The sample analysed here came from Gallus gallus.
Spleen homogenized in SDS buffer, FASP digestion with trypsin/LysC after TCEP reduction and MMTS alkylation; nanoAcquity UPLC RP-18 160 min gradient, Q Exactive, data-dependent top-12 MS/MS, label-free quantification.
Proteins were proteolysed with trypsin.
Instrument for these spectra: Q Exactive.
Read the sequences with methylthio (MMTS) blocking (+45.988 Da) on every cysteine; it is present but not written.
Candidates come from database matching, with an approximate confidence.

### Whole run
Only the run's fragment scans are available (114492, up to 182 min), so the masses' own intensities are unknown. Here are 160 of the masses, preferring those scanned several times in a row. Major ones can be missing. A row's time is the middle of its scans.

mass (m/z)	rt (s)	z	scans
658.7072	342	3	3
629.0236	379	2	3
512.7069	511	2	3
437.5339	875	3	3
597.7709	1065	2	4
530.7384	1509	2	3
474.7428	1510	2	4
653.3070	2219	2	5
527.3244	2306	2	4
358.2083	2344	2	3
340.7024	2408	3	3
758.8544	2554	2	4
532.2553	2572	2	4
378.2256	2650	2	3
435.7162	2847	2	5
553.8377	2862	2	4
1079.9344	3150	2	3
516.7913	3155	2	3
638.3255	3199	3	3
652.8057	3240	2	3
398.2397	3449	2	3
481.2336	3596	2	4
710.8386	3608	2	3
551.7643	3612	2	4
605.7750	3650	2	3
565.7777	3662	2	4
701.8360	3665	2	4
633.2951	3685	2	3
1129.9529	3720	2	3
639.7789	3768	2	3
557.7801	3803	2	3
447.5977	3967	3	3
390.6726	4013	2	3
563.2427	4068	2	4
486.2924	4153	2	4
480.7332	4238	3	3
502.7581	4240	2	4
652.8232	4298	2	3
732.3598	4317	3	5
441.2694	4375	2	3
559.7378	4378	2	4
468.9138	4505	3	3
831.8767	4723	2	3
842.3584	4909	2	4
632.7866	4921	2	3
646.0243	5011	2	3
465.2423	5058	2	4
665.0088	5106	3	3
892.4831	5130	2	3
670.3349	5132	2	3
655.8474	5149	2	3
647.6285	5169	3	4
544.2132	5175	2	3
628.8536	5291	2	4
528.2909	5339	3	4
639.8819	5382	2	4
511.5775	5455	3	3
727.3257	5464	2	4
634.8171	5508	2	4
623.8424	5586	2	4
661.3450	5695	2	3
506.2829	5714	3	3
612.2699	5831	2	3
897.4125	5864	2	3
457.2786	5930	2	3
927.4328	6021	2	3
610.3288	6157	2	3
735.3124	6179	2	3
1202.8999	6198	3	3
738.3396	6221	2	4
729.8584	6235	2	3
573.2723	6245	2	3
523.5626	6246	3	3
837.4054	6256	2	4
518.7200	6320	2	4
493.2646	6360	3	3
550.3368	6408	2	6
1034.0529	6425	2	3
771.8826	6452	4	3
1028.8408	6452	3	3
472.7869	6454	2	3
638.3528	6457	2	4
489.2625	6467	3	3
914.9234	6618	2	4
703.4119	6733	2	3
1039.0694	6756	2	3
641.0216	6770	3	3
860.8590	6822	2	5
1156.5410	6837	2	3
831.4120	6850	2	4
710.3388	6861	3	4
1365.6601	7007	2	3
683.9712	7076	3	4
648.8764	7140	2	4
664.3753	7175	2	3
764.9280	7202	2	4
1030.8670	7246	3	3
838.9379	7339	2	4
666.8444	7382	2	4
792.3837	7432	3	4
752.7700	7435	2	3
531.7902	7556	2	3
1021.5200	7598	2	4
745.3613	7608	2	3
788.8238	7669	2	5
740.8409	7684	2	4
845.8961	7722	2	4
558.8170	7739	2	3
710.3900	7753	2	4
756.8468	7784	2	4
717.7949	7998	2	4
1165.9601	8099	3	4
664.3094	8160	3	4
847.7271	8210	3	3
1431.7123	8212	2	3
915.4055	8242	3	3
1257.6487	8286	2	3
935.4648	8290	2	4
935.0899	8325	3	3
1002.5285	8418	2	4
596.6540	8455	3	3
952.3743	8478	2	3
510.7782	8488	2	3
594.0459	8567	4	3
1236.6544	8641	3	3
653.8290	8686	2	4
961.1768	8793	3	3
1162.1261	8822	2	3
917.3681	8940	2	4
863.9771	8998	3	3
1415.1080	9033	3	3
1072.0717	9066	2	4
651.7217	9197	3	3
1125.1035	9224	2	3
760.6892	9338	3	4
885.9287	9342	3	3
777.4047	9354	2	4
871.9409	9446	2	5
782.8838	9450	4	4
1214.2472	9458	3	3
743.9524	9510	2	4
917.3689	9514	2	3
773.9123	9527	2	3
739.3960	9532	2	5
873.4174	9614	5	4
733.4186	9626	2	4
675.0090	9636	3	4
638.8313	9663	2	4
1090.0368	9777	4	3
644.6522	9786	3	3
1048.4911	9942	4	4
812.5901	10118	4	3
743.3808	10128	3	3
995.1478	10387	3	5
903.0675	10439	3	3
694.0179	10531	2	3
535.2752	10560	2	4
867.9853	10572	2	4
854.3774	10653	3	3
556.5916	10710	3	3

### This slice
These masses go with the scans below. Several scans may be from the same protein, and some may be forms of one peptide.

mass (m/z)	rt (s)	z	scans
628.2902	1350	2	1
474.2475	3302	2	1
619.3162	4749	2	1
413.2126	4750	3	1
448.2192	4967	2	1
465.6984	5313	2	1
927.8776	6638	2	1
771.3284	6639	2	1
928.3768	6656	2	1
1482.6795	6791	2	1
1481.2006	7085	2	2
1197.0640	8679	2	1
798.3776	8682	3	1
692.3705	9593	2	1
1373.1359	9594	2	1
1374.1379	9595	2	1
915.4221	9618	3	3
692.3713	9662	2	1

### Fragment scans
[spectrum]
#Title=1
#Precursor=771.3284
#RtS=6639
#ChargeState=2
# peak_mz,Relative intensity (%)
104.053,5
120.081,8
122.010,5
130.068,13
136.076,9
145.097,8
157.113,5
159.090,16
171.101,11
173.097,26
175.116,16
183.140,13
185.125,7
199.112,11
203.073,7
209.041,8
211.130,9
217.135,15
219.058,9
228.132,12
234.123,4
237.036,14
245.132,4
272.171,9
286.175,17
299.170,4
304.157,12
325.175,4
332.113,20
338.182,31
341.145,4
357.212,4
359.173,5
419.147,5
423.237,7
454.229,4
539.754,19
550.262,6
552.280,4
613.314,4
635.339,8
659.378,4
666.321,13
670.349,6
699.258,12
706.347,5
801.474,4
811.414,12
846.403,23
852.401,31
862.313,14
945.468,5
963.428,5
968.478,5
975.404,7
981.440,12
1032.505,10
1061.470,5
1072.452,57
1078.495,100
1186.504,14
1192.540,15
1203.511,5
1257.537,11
Peptide: CSLNPEWNETFR, firm
From: Protein kinase C (PRKCB, A0A1D5PUY5)
Identified fragments: 120.081 is imm F | 122.010 is a1 | 159.090 is imm W | 175.116 is y1 | 209.041 is a2 | 237.036 is b2 | 332.113 is b3-H2O | 341.145 is internal NPE | 423.237 is y3 | 454.229 is internal LNPE | 539.754 is y8^2 | 552.280 is y4 | 666.321 is y5 | 852.401 is y6 | 963.428 is y7-H2O | 981.440 is y7 | 1061.470 is y8-NH3 | 1078.495 is y8 | 1192.540 is y9

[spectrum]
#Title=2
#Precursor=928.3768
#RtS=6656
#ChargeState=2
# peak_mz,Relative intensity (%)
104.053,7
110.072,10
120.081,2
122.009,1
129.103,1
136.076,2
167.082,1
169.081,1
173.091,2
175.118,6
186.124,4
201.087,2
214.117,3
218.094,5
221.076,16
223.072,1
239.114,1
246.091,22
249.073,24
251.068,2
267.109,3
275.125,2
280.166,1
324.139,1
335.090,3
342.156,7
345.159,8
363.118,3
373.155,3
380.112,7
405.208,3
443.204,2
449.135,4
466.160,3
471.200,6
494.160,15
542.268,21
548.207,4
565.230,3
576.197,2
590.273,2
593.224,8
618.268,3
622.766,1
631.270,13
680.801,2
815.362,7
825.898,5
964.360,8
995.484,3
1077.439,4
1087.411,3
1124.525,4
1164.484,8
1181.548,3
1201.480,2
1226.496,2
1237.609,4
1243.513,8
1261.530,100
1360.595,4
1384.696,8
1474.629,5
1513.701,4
Peptide: CVMNVPSLCGTDHTER picked at isotope +2, firm
From: Protein kinase C (PRKCB, A0A1D5PUY5)
Identified fragments: 104.053 is imm M | 110.072 is imm H | 122.009 is a1 | 175.118 is y1 | 186.124 is internal NV-CO | 214.117 is internal NV | 218.094 is internal MN-CO | 221.076 is a2 | 239.114 is internal HT | 246.091 is internal MN | 249.073 is b2 | 345.159 is internal VMN | 380.112 is b3 | 405.208 is y3 | 466.160 is a4 | 494.160 is b4 | 542.268 is y4 | 565.230 is a5 | 576.197 is b5-NH3 | 593.224 is b5 | 631.270 is y11^2 | 680.801 is y12^2 | 815.362 is y7 | 964.360 is y8 | 1077.439 is y9 | 1164.484 is y10 | 1243.513 is y11-H2O | 1261.530 is y11 | 1360.595 is y12 | 1474.629 is y13

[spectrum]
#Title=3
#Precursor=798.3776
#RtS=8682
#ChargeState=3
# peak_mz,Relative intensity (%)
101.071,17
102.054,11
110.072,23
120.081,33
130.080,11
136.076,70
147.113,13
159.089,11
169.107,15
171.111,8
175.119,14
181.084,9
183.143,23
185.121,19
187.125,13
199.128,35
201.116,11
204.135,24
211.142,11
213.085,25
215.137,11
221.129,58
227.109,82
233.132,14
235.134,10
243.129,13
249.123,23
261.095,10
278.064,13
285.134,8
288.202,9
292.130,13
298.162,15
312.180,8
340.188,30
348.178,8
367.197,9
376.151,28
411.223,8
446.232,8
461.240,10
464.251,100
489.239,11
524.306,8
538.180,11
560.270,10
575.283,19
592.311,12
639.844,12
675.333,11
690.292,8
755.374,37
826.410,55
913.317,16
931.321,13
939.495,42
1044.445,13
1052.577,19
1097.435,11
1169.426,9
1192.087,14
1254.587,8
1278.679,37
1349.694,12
Peptide: TFCGTPDYIAPEIIAYQPYGK, firm
From: Protein kinase C (PRKCB, A0A1D5PUY5)
Identified fragments: 101.071 is imm Q | 102.054 is imm E | 120.081 is imm F | 136.076 is imm Y | 147.113 is y1 | 204.135 is y2 | 221.129 is a2 | 249.123 is b2 | 292.130 is internal YQ | 340.188 is internal PEI | 367.197 is y3 | 376.151 is internal PDY | 411.223 is internal IAPE | 464.251 is y4 | 489.239 is internal PDYI | 524.306 is internal PEIIA | 538.180 is b5-H2O | 560.270 is internal PDYIA | 575.283 is y5-NH3 | 592.311 is y5 | 639.844 is y11^2 | 755.374 is y6 | 826.410 is y7 | 913.317 is b8-H2O | 939.495 is y8 | 1052.577 is y9 | 1097.435 is b10-H2O | 1278.679 is y11

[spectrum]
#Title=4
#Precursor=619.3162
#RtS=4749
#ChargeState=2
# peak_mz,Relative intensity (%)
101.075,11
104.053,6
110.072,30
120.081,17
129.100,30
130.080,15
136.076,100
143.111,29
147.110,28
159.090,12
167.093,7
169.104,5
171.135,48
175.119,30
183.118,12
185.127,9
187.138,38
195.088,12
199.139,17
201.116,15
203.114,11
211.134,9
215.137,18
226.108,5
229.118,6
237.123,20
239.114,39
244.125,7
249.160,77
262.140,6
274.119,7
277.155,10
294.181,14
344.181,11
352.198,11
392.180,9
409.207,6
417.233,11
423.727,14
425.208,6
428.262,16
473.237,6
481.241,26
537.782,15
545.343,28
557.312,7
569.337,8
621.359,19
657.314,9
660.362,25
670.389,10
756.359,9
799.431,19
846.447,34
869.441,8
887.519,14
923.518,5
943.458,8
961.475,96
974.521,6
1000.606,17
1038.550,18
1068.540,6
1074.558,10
Peptide: YIDWDKLER, firm
From: Protein kinase C (PRKCB, A0A1D5PUY5)
Identified fragments: 136.076 is imm Y | 159.090 is imm W | 175.119 is y1 | 229.118 is internal ID | 249.160 is a2 | 277.155 is b2 | 392.180 is b3 | 423.727 is y6^2 | 481.241 is y7^2 | 537.782 is y8^2 | 545.343 is y4 | 660.362 is y5 | 846.447 is y6 | 943.458 is y7-H2O | 961.475 is y7 | 1074.558 is y8

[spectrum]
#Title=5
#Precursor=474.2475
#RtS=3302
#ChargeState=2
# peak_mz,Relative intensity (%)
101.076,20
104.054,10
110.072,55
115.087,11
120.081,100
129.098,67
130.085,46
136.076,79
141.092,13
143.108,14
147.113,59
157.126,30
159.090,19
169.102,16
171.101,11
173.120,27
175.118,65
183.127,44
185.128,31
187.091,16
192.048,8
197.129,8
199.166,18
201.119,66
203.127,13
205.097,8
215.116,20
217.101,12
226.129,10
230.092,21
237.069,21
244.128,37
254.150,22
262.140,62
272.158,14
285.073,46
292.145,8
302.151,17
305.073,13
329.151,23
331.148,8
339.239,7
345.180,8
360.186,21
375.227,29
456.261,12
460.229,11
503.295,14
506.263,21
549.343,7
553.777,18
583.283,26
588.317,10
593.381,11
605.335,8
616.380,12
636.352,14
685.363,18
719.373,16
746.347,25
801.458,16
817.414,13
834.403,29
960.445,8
Peptide: LDNVMLDK, firm
From: a variant or close relative of Protein kinase C (PRKCB, A0A1D5PUY5)
Identified fragments: 104.054 is imm M | 130.085 is y1-NH3 | 147.113 is y1 | 244.128 is y2-H2O | 262.140 is y2 | 360.186 is y6^2 | 375.227 is y3 | 506.263 is y4 | 588.317 is y5-NH3 | 605.335 is y5 | 719.373 is y6 | 834.403 is y7

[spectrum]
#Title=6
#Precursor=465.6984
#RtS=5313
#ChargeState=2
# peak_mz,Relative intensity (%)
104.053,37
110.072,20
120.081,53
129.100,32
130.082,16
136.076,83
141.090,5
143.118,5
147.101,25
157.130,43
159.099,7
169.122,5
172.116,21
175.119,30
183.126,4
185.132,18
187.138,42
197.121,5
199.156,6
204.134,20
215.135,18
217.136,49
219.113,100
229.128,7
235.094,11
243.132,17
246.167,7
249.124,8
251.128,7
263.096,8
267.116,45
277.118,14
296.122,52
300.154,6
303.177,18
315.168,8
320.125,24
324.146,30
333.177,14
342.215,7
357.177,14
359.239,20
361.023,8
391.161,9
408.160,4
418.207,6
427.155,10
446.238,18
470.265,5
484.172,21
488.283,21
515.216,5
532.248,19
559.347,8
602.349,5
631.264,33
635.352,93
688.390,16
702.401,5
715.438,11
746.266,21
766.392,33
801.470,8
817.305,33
Peptide: IADFGMCK, good
From: Protein kinase C (PRKCB, A0A1D5PUY5)
Identified fragments: 104.053 is imm M | 120.081 is imm F | 185.132 is b2 | 300.154 is b3 | 427.155 is y3 | 484.172 is y4 | 746.266 is y6 | 817.305 is y7
Likely co-fragmented peptide: YMFELAR [z=2] - 175.119 is y1 | 359.239 is y3 | 488.283 is y4 | 635.352 is y5 | 766.392 is y6

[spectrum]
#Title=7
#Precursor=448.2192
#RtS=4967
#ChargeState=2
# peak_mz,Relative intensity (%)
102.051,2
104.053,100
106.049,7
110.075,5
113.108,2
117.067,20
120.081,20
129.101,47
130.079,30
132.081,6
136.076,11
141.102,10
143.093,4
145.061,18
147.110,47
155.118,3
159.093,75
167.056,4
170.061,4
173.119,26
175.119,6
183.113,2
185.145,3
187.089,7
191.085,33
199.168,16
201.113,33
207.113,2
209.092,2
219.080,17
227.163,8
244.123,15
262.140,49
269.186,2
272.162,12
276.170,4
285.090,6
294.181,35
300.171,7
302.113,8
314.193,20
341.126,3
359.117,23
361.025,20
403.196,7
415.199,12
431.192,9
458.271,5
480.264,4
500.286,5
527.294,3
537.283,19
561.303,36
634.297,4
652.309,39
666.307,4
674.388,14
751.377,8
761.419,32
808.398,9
Peptide: SGVDGWFK, firm
From: Protein kinase C (PRKCB, A0A1D5PUY5)
Identified fragments: 117.067 is a2 | 120.081 is imm F | 129.101 is y1-H2O | 145.061 is b2 | 159.093 is imm W | 276.170 is y2-H2O | 294.181 is y2 | 480.264 is y3 | 537.283 is y4 | 634.297 is y5-H2O | 652.309 is y5 | 751.377 is y6 | 808.398 is y7

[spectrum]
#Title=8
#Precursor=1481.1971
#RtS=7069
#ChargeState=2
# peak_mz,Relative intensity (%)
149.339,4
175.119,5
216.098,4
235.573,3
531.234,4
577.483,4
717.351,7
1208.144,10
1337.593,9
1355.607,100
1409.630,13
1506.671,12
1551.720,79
Peptide: LLSQEEGEYFNVPVPPEGEEGNEELR picked at isotope +1, tentative
From: Protein kinase C (PRKCB, A0A1D5PUY5), if the peptide is right
Identified fragments: 175.119 is y1 | 216.098 is internal SQ | 717.351 is y6 | 1337.593 is y12-H2O | 1355.607 is y12 | 1551.720 is y14

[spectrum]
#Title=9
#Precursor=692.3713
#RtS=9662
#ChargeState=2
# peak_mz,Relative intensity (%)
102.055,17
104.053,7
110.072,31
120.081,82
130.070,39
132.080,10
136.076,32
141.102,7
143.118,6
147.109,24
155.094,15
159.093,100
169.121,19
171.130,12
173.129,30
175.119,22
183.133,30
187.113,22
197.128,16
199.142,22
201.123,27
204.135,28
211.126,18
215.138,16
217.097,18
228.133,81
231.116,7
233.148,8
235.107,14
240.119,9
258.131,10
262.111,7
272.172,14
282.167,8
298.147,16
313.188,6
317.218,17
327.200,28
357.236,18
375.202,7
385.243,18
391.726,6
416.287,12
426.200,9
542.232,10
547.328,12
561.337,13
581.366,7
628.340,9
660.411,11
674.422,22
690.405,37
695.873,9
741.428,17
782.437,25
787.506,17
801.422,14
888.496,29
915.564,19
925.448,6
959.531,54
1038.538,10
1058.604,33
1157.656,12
Peptide: LSDFNFLMVLGK, firm
From: Protein kinase C (PRKCB, A0A1D5PUY5)
Identified fragments: 104.053 is imm M | 120.081 is imm F | 173.129 is a2 | 201.123 is b2 | 204.135 is y2 | 317.218 is y3 | 416.287 is y4 | 547.328 is y5 | 660.411 is y6
Likely co-fragmented peptide: LNVVAFLNELPR [z=2] - 175.119 is y1 | 228.133 is b2 | 272.172 is y2 | 628.340 is y5 | 741.428 is y6 | 888.496 is y7 | 959.531 is y8 | 1058.604 is y9

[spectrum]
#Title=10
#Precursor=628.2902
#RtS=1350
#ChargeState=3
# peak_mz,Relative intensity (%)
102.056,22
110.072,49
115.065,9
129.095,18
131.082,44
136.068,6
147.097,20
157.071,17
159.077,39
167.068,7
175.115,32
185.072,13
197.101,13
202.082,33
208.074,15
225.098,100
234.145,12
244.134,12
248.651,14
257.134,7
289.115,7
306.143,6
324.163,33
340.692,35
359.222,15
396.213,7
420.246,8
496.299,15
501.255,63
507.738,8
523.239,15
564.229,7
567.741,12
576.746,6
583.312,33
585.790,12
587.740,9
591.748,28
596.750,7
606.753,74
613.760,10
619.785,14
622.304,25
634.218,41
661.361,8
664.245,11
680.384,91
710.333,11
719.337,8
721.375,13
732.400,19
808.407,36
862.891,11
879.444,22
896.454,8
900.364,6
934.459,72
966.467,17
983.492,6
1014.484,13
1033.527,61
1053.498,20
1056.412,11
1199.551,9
Peptide: SAASEHTESSSEPSHALR, good
From: Pleckstrin homology domain containing A1 (PLEKHA1, A0A8V0XCD6)
Identified fragments: 102.056 is imm E | 110.072 is imm H | 131.082 is a2 | 159.077 is b2 | 248.651 is y4^2 | 340.692 is y6^2 | 396.213 is y7-H2O^2 | 496.299 is y4 | 680.384 is y6 | 710.333 is y13-H2O^2 | 719.337 is y13^2 | 862.891 is y16^2 | 879.444 is y8-NH3 | 896.454 is y8 | 900.364 is b9 | 966.467 is y9-NH3 | 983.492 is y9 | 1053.498 is y10-NH3 | 1056.412 is b11-H2O | 1199.551 is y11

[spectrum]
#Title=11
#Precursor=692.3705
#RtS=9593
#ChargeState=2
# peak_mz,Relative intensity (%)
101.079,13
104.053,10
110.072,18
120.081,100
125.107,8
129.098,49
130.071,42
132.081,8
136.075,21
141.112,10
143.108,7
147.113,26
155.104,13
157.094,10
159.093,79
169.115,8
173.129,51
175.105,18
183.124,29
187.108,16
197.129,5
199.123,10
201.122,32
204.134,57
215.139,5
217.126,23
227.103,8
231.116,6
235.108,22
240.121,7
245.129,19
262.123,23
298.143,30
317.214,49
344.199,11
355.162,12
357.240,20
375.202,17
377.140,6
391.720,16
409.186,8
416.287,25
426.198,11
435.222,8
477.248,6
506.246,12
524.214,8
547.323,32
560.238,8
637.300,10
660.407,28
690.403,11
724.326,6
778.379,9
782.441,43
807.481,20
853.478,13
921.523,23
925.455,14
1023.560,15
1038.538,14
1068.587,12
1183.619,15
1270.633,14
Same precursor as scan 9. Recurring here: that scan's b2, y2, y3, y4, y5 and y6.
Peptide: LSDFNFLMVLGK, firm
From: Protein kinase C (PRKCB, A0A1D5PUY5)
Identified fragments: 104.053 is imm M | 120.081 is imm F | 147.113 is y1 | 173.129 is a2 | 187.108 is y2-NH3 | 201.122 is b2 | 204.134 is y2 | 231.116 is internal MV | 245.129 is internal LM | 298.143 is b3-H2O | 317.214 is y3 | 344.199 is internal LMV | 375.202 is internal NFL | 409.186 is internal FNF | 416.287 is y4 | 524.214 is internal DFNF | 547.323 is y5 | 560.238 is b5-NH3 | 660.407 is y6 | 724.326 is b6 | 807.481 is y7 | 921.523 is y8 | 1068.587 is y9 | 1183.619 is y10 | 1270.633 is y11

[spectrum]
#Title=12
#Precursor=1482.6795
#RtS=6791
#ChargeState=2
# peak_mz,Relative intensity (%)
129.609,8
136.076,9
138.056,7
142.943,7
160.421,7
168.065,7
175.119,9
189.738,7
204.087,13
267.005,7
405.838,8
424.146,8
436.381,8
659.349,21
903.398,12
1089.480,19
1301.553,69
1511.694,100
Peptide: LLNQEEGEYYNVPIPDADEDGNAELR picked at isotope +1, tentative
From: a variant or close relative of Protein kinase C (PRKCB, A0A1D5PUY5), if the peptide is right
Identified fragments: 136.076 is imm Y | 175.119 is y1 | 659.349 is y6 | 1089.480 is y10 | 1301.553 is y12 | 1511.694 is y14

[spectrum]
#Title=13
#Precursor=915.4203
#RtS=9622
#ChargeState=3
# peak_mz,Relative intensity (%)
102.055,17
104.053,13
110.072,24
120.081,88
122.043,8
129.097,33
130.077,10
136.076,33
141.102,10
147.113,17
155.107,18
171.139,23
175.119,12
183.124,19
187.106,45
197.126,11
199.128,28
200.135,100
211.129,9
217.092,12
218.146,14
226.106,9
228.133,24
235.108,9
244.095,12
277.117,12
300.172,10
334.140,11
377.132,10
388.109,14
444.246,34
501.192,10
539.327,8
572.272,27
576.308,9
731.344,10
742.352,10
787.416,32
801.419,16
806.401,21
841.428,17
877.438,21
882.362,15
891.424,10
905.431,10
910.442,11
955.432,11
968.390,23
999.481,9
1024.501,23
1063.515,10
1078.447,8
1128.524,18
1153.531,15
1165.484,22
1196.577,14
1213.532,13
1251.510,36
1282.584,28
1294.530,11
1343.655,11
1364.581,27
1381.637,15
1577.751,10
Peptide: NIDQSEFEGFSFFNSEFFKPEAK, good
From: Protein kinase C (PRKCB, A0A1D5PUY5)
Identified fragments: 102.055 is imm E | 120.081 is imm F | 147.113 is y1 | 200.135 is a2 | 218.146 is y2 | 228.133 is b2 | 334.140 is internal FEG | 444.246 is y4 | 891.424 is y15^2 | 1128.524 is y19-H2O^2 | 1196.577 is y10 | 1343.655 is y11 | 1577.751 is y13

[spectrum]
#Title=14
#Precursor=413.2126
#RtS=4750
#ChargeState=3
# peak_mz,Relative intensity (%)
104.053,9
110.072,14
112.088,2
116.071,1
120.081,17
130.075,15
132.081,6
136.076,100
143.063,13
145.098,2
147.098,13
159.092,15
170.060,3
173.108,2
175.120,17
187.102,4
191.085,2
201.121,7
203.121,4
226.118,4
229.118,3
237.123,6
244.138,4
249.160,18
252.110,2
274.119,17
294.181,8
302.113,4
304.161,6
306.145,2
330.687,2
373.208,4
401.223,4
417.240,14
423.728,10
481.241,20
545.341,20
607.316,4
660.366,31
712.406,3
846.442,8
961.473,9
Same neutral mass as scan 4, in a different charge state and at about the same time. The peaks in common include that scan's y1, y4, y5, y6, y6^2, y7 and y7^2.
Peptide: YIDWDKLER, firm
From: Protein kinase C (PRKCB, A0A1D5PUY5)
Identified fragments: 112.088 is imm R-NH3 | 136.076 is imm Y | 159.092 is imm W | 175.120 is y1 | 229.118 is internal ID | 249.160 is a2 | 274.119 is internal DW-CO | 302.113 is internal DW | 304.161 is y2 | 330.687 is y5^2 | 417.240 is y3 | 423.728 is y6^2 | 481.241 is y7^2 | 545.341 is y4 | 660.366 is y5 | 846.442 is y6 | 961.473 is y7

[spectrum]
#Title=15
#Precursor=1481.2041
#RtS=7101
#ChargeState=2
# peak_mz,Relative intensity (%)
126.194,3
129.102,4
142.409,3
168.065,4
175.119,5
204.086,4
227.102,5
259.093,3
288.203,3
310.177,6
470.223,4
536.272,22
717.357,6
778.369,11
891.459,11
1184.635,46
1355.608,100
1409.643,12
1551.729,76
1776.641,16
Peptide: LLSQEEGEYFNVPVPPEGEEGNEELR picked at isotope +1, tentative
From: Protein kinase C (PRKCB, A0A1D5PUY5), if the peptide is right
Identified fragments: 175.119 is y1 | 227.102 is internal PE | 259.093 is internal EE | 288.203 is y2 | 717.357 is y6 | 1355.608 is y12 | 1551.729 is y14

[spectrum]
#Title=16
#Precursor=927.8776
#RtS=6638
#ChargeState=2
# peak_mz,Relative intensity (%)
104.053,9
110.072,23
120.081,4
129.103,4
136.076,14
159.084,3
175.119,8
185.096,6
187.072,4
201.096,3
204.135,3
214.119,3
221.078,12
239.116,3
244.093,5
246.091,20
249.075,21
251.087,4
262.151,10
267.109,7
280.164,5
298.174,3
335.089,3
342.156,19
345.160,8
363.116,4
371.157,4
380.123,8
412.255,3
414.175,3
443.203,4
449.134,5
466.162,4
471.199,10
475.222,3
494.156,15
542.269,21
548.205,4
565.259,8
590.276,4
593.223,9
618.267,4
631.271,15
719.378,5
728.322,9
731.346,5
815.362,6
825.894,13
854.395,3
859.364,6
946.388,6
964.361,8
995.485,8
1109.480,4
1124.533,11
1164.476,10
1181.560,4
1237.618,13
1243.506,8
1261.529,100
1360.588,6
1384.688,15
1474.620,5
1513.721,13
Peptide: CVMNVPSLCGTDHTER picked at isotope +1, firm
From: Protein kinase C (PRKCB, A0A1D5PUY5)
Identified fragments: 104.053 is imm M | 110.072 is imm H | 175.119 is y1 | 214.119 is internal NV | 221.078 is a2 | 239.116 is internal HT | 246.091 is internal MN | 249.075 is b2 | 280.164 is internal PSL-H2O | 298.174 is internal PSL | 345.160 is internal VMN | 466.162 is a4 | 494.156 is b4 | 542.269 is y4 | 593.223 is b5 | 631.271 is y11^2 | 815.362 is y7 | 964.361 is y8 | 1164.476 is y10 | 1243.506 is y11-H2O | 1261.529 is y11 | 1360.588 is y12 | 1474.620 is y13

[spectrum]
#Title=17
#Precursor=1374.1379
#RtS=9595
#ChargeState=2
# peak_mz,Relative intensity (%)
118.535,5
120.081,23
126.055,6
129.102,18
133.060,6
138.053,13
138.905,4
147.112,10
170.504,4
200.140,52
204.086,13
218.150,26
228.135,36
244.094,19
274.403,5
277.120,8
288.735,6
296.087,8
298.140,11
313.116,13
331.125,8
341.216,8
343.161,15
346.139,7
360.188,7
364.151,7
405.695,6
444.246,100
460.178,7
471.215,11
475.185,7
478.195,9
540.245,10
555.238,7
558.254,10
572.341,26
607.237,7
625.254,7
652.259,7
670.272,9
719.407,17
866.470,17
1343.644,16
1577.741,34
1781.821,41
Peptide: NIDQSEFEGFSFFNSEFFKPEAK picked at isotope +3, firm
From: Protein kinase C (PRKCB, A0A1D5PUY5)
Identified fragments: 120.081 is imm F | 129.102 is y1-H2O | 147.112 is y1 | 200.140 is a2 | 218.150 is y2 | 228.135 is b2 | 244.094 is internal DQ | 298.140 is internal PEA | 313.116 is internal DQS-H2O | 331.125 is internal DQS | 343.161 is b3 | 346.139 is internal SEF-H2O | 364.151 is internal SEF | 444.246 is y4 | 471.215 is b4 | 478.195 is internal FNSE | 540.245 is b5-H2O | 558.254 is b5 | 572.341 is y5 | 670.272 is b6-NH3 | 719.407 is y6 | 866.470 is y7 | 1343.644 is y11 | 1577.741 is y13 | 1781.821 is y15

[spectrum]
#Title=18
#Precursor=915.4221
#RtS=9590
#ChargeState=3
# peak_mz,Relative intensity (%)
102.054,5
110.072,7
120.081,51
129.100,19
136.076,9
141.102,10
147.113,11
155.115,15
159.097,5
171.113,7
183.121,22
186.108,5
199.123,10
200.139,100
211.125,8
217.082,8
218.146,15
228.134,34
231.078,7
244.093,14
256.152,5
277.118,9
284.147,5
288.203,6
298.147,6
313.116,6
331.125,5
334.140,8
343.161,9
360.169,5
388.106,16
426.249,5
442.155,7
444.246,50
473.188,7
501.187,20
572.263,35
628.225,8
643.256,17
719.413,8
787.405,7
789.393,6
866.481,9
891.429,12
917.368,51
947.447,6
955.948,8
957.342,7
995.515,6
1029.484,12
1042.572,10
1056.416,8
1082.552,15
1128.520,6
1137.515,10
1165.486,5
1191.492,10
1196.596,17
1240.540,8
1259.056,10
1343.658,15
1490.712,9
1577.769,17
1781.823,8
Same precursor as scan 13. Recurring here: scan 13's b2, y1, y2, y4, y10, y11, y13 and y15^2.
Peptide: NIDQSEFEGFSFFNSEFFKPEAK, firm
From: Protein kinase C (PRKCB, A0A1D5PUY5)
Identified fragments: 102.054 is imm E | 120.081 is imm F | 147.113 is y1 | 200.139 is a2 | 217.082 is internal SE | 218.146 is y2 | 228.134 is b2 | 244.093 is internal DQ | 277.118 is internal EF | 313.116 is internal DQS-H2O | 331.125 is internal DQS | 334.140 is internal FEG | 343.161 is b3 | 444.246 is y4 | 719.413 is y6 | 789.393 is y13^2 | 866.481 is y7 | 891.429 is y15^2 | 947.447 is y16-NH3^2 | 955.948 is y16^2 | 995.515 is y8 | 1029.484 is y17^2 | 1082.552 is y9 | 1128.520 is y19-H2O^2 | 1137.515 is y19^2 | 1196.596 is y10 | 1259.056 is y21^2 | 1343.658 is y11 | 1490.712 is y12 | 1577.769 is y13 | 1781.823 is y15

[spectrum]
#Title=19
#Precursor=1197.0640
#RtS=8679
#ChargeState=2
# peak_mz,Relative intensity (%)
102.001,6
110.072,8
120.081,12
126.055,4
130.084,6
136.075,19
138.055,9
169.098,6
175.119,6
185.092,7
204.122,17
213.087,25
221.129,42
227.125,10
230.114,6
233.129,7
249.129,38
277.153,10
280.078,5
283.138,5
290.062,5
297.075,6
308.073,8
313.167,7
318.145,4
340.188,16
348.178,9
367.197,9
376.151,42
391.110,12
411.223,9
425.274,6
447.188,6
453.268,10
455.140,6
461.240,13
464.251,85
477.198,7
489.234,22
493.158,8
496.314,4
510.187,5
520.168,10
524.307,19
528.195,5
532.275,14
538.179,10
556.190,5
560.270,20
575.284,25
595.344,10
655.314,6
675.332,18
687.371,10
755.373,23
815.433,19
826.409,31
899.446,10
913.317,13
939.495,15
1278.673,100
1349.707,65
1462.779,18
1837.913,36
The same neutral mass as scan 3, in a different charge state and at about the same time. Recurring here: that scan's y3, y4, y6, y7, y8 and y11.
Peptide: TFCGTPDYIAPEIIAYQPYGK, firm
From: Protein kinase C (PRKCB, A0A1D5PUY5)
Identified fragments: 120.081 is imm F | 130.084 is y1-NH3 | 136.075 is imm Y | 169.098 is internal AP | 185.092 is internal PD-CO | 213.087 is internal PD | 221.129 is a2 | 277.153 is internal YI | 290.062 is internal CGT-H2O | 297.075 is internal FC | 308.073 is internal CGT | 318.145 is internal PYG | 340.188 is internal PEI | 367.197 is y3 | 376.151 is internal PDY | 411.223 is internal IAPE | 453.268 is internal PEII | 455.140 is b4 | 464.251 is y4 | 477.198 is internal TPDY | 489.234 is internal PDYI | 524.307 is internal PEIIA | 528.195 is a5 | 538.179 is b5-H2O | 556.190 is b5 | 560.270 is internal PDYIA | 575.284 is y5-NH3 | 687.371 is internal PEIIAY | 755.373 is y6 | 826.409 is y7 | 913.317 is b8-H2O | 939.495 is y8 | 1278.673 is y11 | 1349.707 is y12

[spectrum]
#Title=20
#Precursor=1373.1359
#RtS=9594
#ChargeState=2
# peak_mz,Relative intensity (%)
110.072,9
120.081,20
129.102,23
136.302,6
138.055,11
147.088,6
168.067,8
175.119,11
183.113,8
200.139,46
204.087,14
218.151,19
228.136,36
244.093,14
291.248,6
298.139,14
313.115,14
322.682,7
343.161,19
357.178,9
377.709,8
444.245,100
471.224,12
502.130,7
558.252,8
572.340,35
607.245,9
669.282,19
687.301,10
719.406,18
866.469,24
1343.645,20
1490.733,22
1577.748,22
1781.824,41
Peptide: NIDQSEFEGFSFFNSEFFKPEAK picked at isotope +1, firm
From: Protein kinase C (PRKCB, A0A1D5PUY5)
Identified fragments: 120.081 is imm F | 129.102 is y1-H2O | 200.139 is a2 | 218.151 is y2 | 228.136 is b2 | 244.093 is internal DQ | 298.139 is internal PEA | 343.161 is b3 | 357.178 is internal IDQ | 444.245 is y4 | 471.224 is b4 | 558.252 is b5 | 572.340 is y5 | 669.282 is b6-H2O | 687.301 is b6 | 719.406 is y6 | 866.469 is y7 | 1343.645 is y11 | 1490.733 is y12 | 1577.748 is y13 | 1781.824 is y15

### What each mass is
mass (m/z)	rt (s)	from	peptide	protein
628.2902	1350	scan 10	SAASEHTESSSEPSHALR	PLEKHA1
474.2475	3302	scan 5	LDNVMLDK	a variant or close relative of PRKCB
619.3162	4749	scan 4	YIDWDKLER	PRKCB
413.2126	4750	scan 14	YIDWDKLER	PRKCB
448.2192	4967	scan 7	SGVDGWFK	PRKCB
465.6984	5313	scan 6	IADFGMCK	PRKCB
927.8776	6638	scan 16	CVMNVPSLCGTDHTER picked at isotope +1	PRKCB
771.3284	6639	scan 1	CSLNPEWNETFR	PRKCB
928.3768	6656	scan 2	CVMNVPSLCGTDHTER picked at isotope +2	PRKCB
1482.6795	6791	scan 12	LLNQEEGEYYNVPIPDADEDGNAELR picked at isotope +1 (uncertain)	a variant or close relative of PRKCB, if the peptide is right
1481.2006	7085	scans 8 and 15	LLSQEEGEYFNVPVPPEGEEGNEELR picked at isotope +1 (uncertain)	PRKCB, if the peptide is right
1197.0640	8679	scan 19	TFCGTPDYIAPEIIAYQPYGK	PRKCB
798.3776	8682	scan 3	TFCGTPDYIAPEIIAYQPYGK	PRKCB
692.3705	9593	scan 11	LSDFNFLMVLGK	PRKCB
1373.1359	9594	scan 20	NIDQSEFEGFSFFNSEFFKPEAK picked at isotope +1	PRKCB
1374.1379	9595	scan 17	NIDQSEFEGFSFFNSEFFKPEAK picked at isotope +3	PRKCB
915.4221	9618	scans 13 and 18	NIDQSEFEGFSFFNSEFFKPEAK	PRKCB
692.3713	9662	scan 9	LSDFNFLMVLGK	PRKCB

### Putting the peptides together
- Scans 1, 2, 3, 4, 5, 6, 7, 9, 11, 13, 14, 16, 17, 18, 19 and 20: 9 peptides of Protein kinase C (PRKCB, A0A1D5PUY5) or of its close relatives. Scans 8, 12 and 15 may belong here too.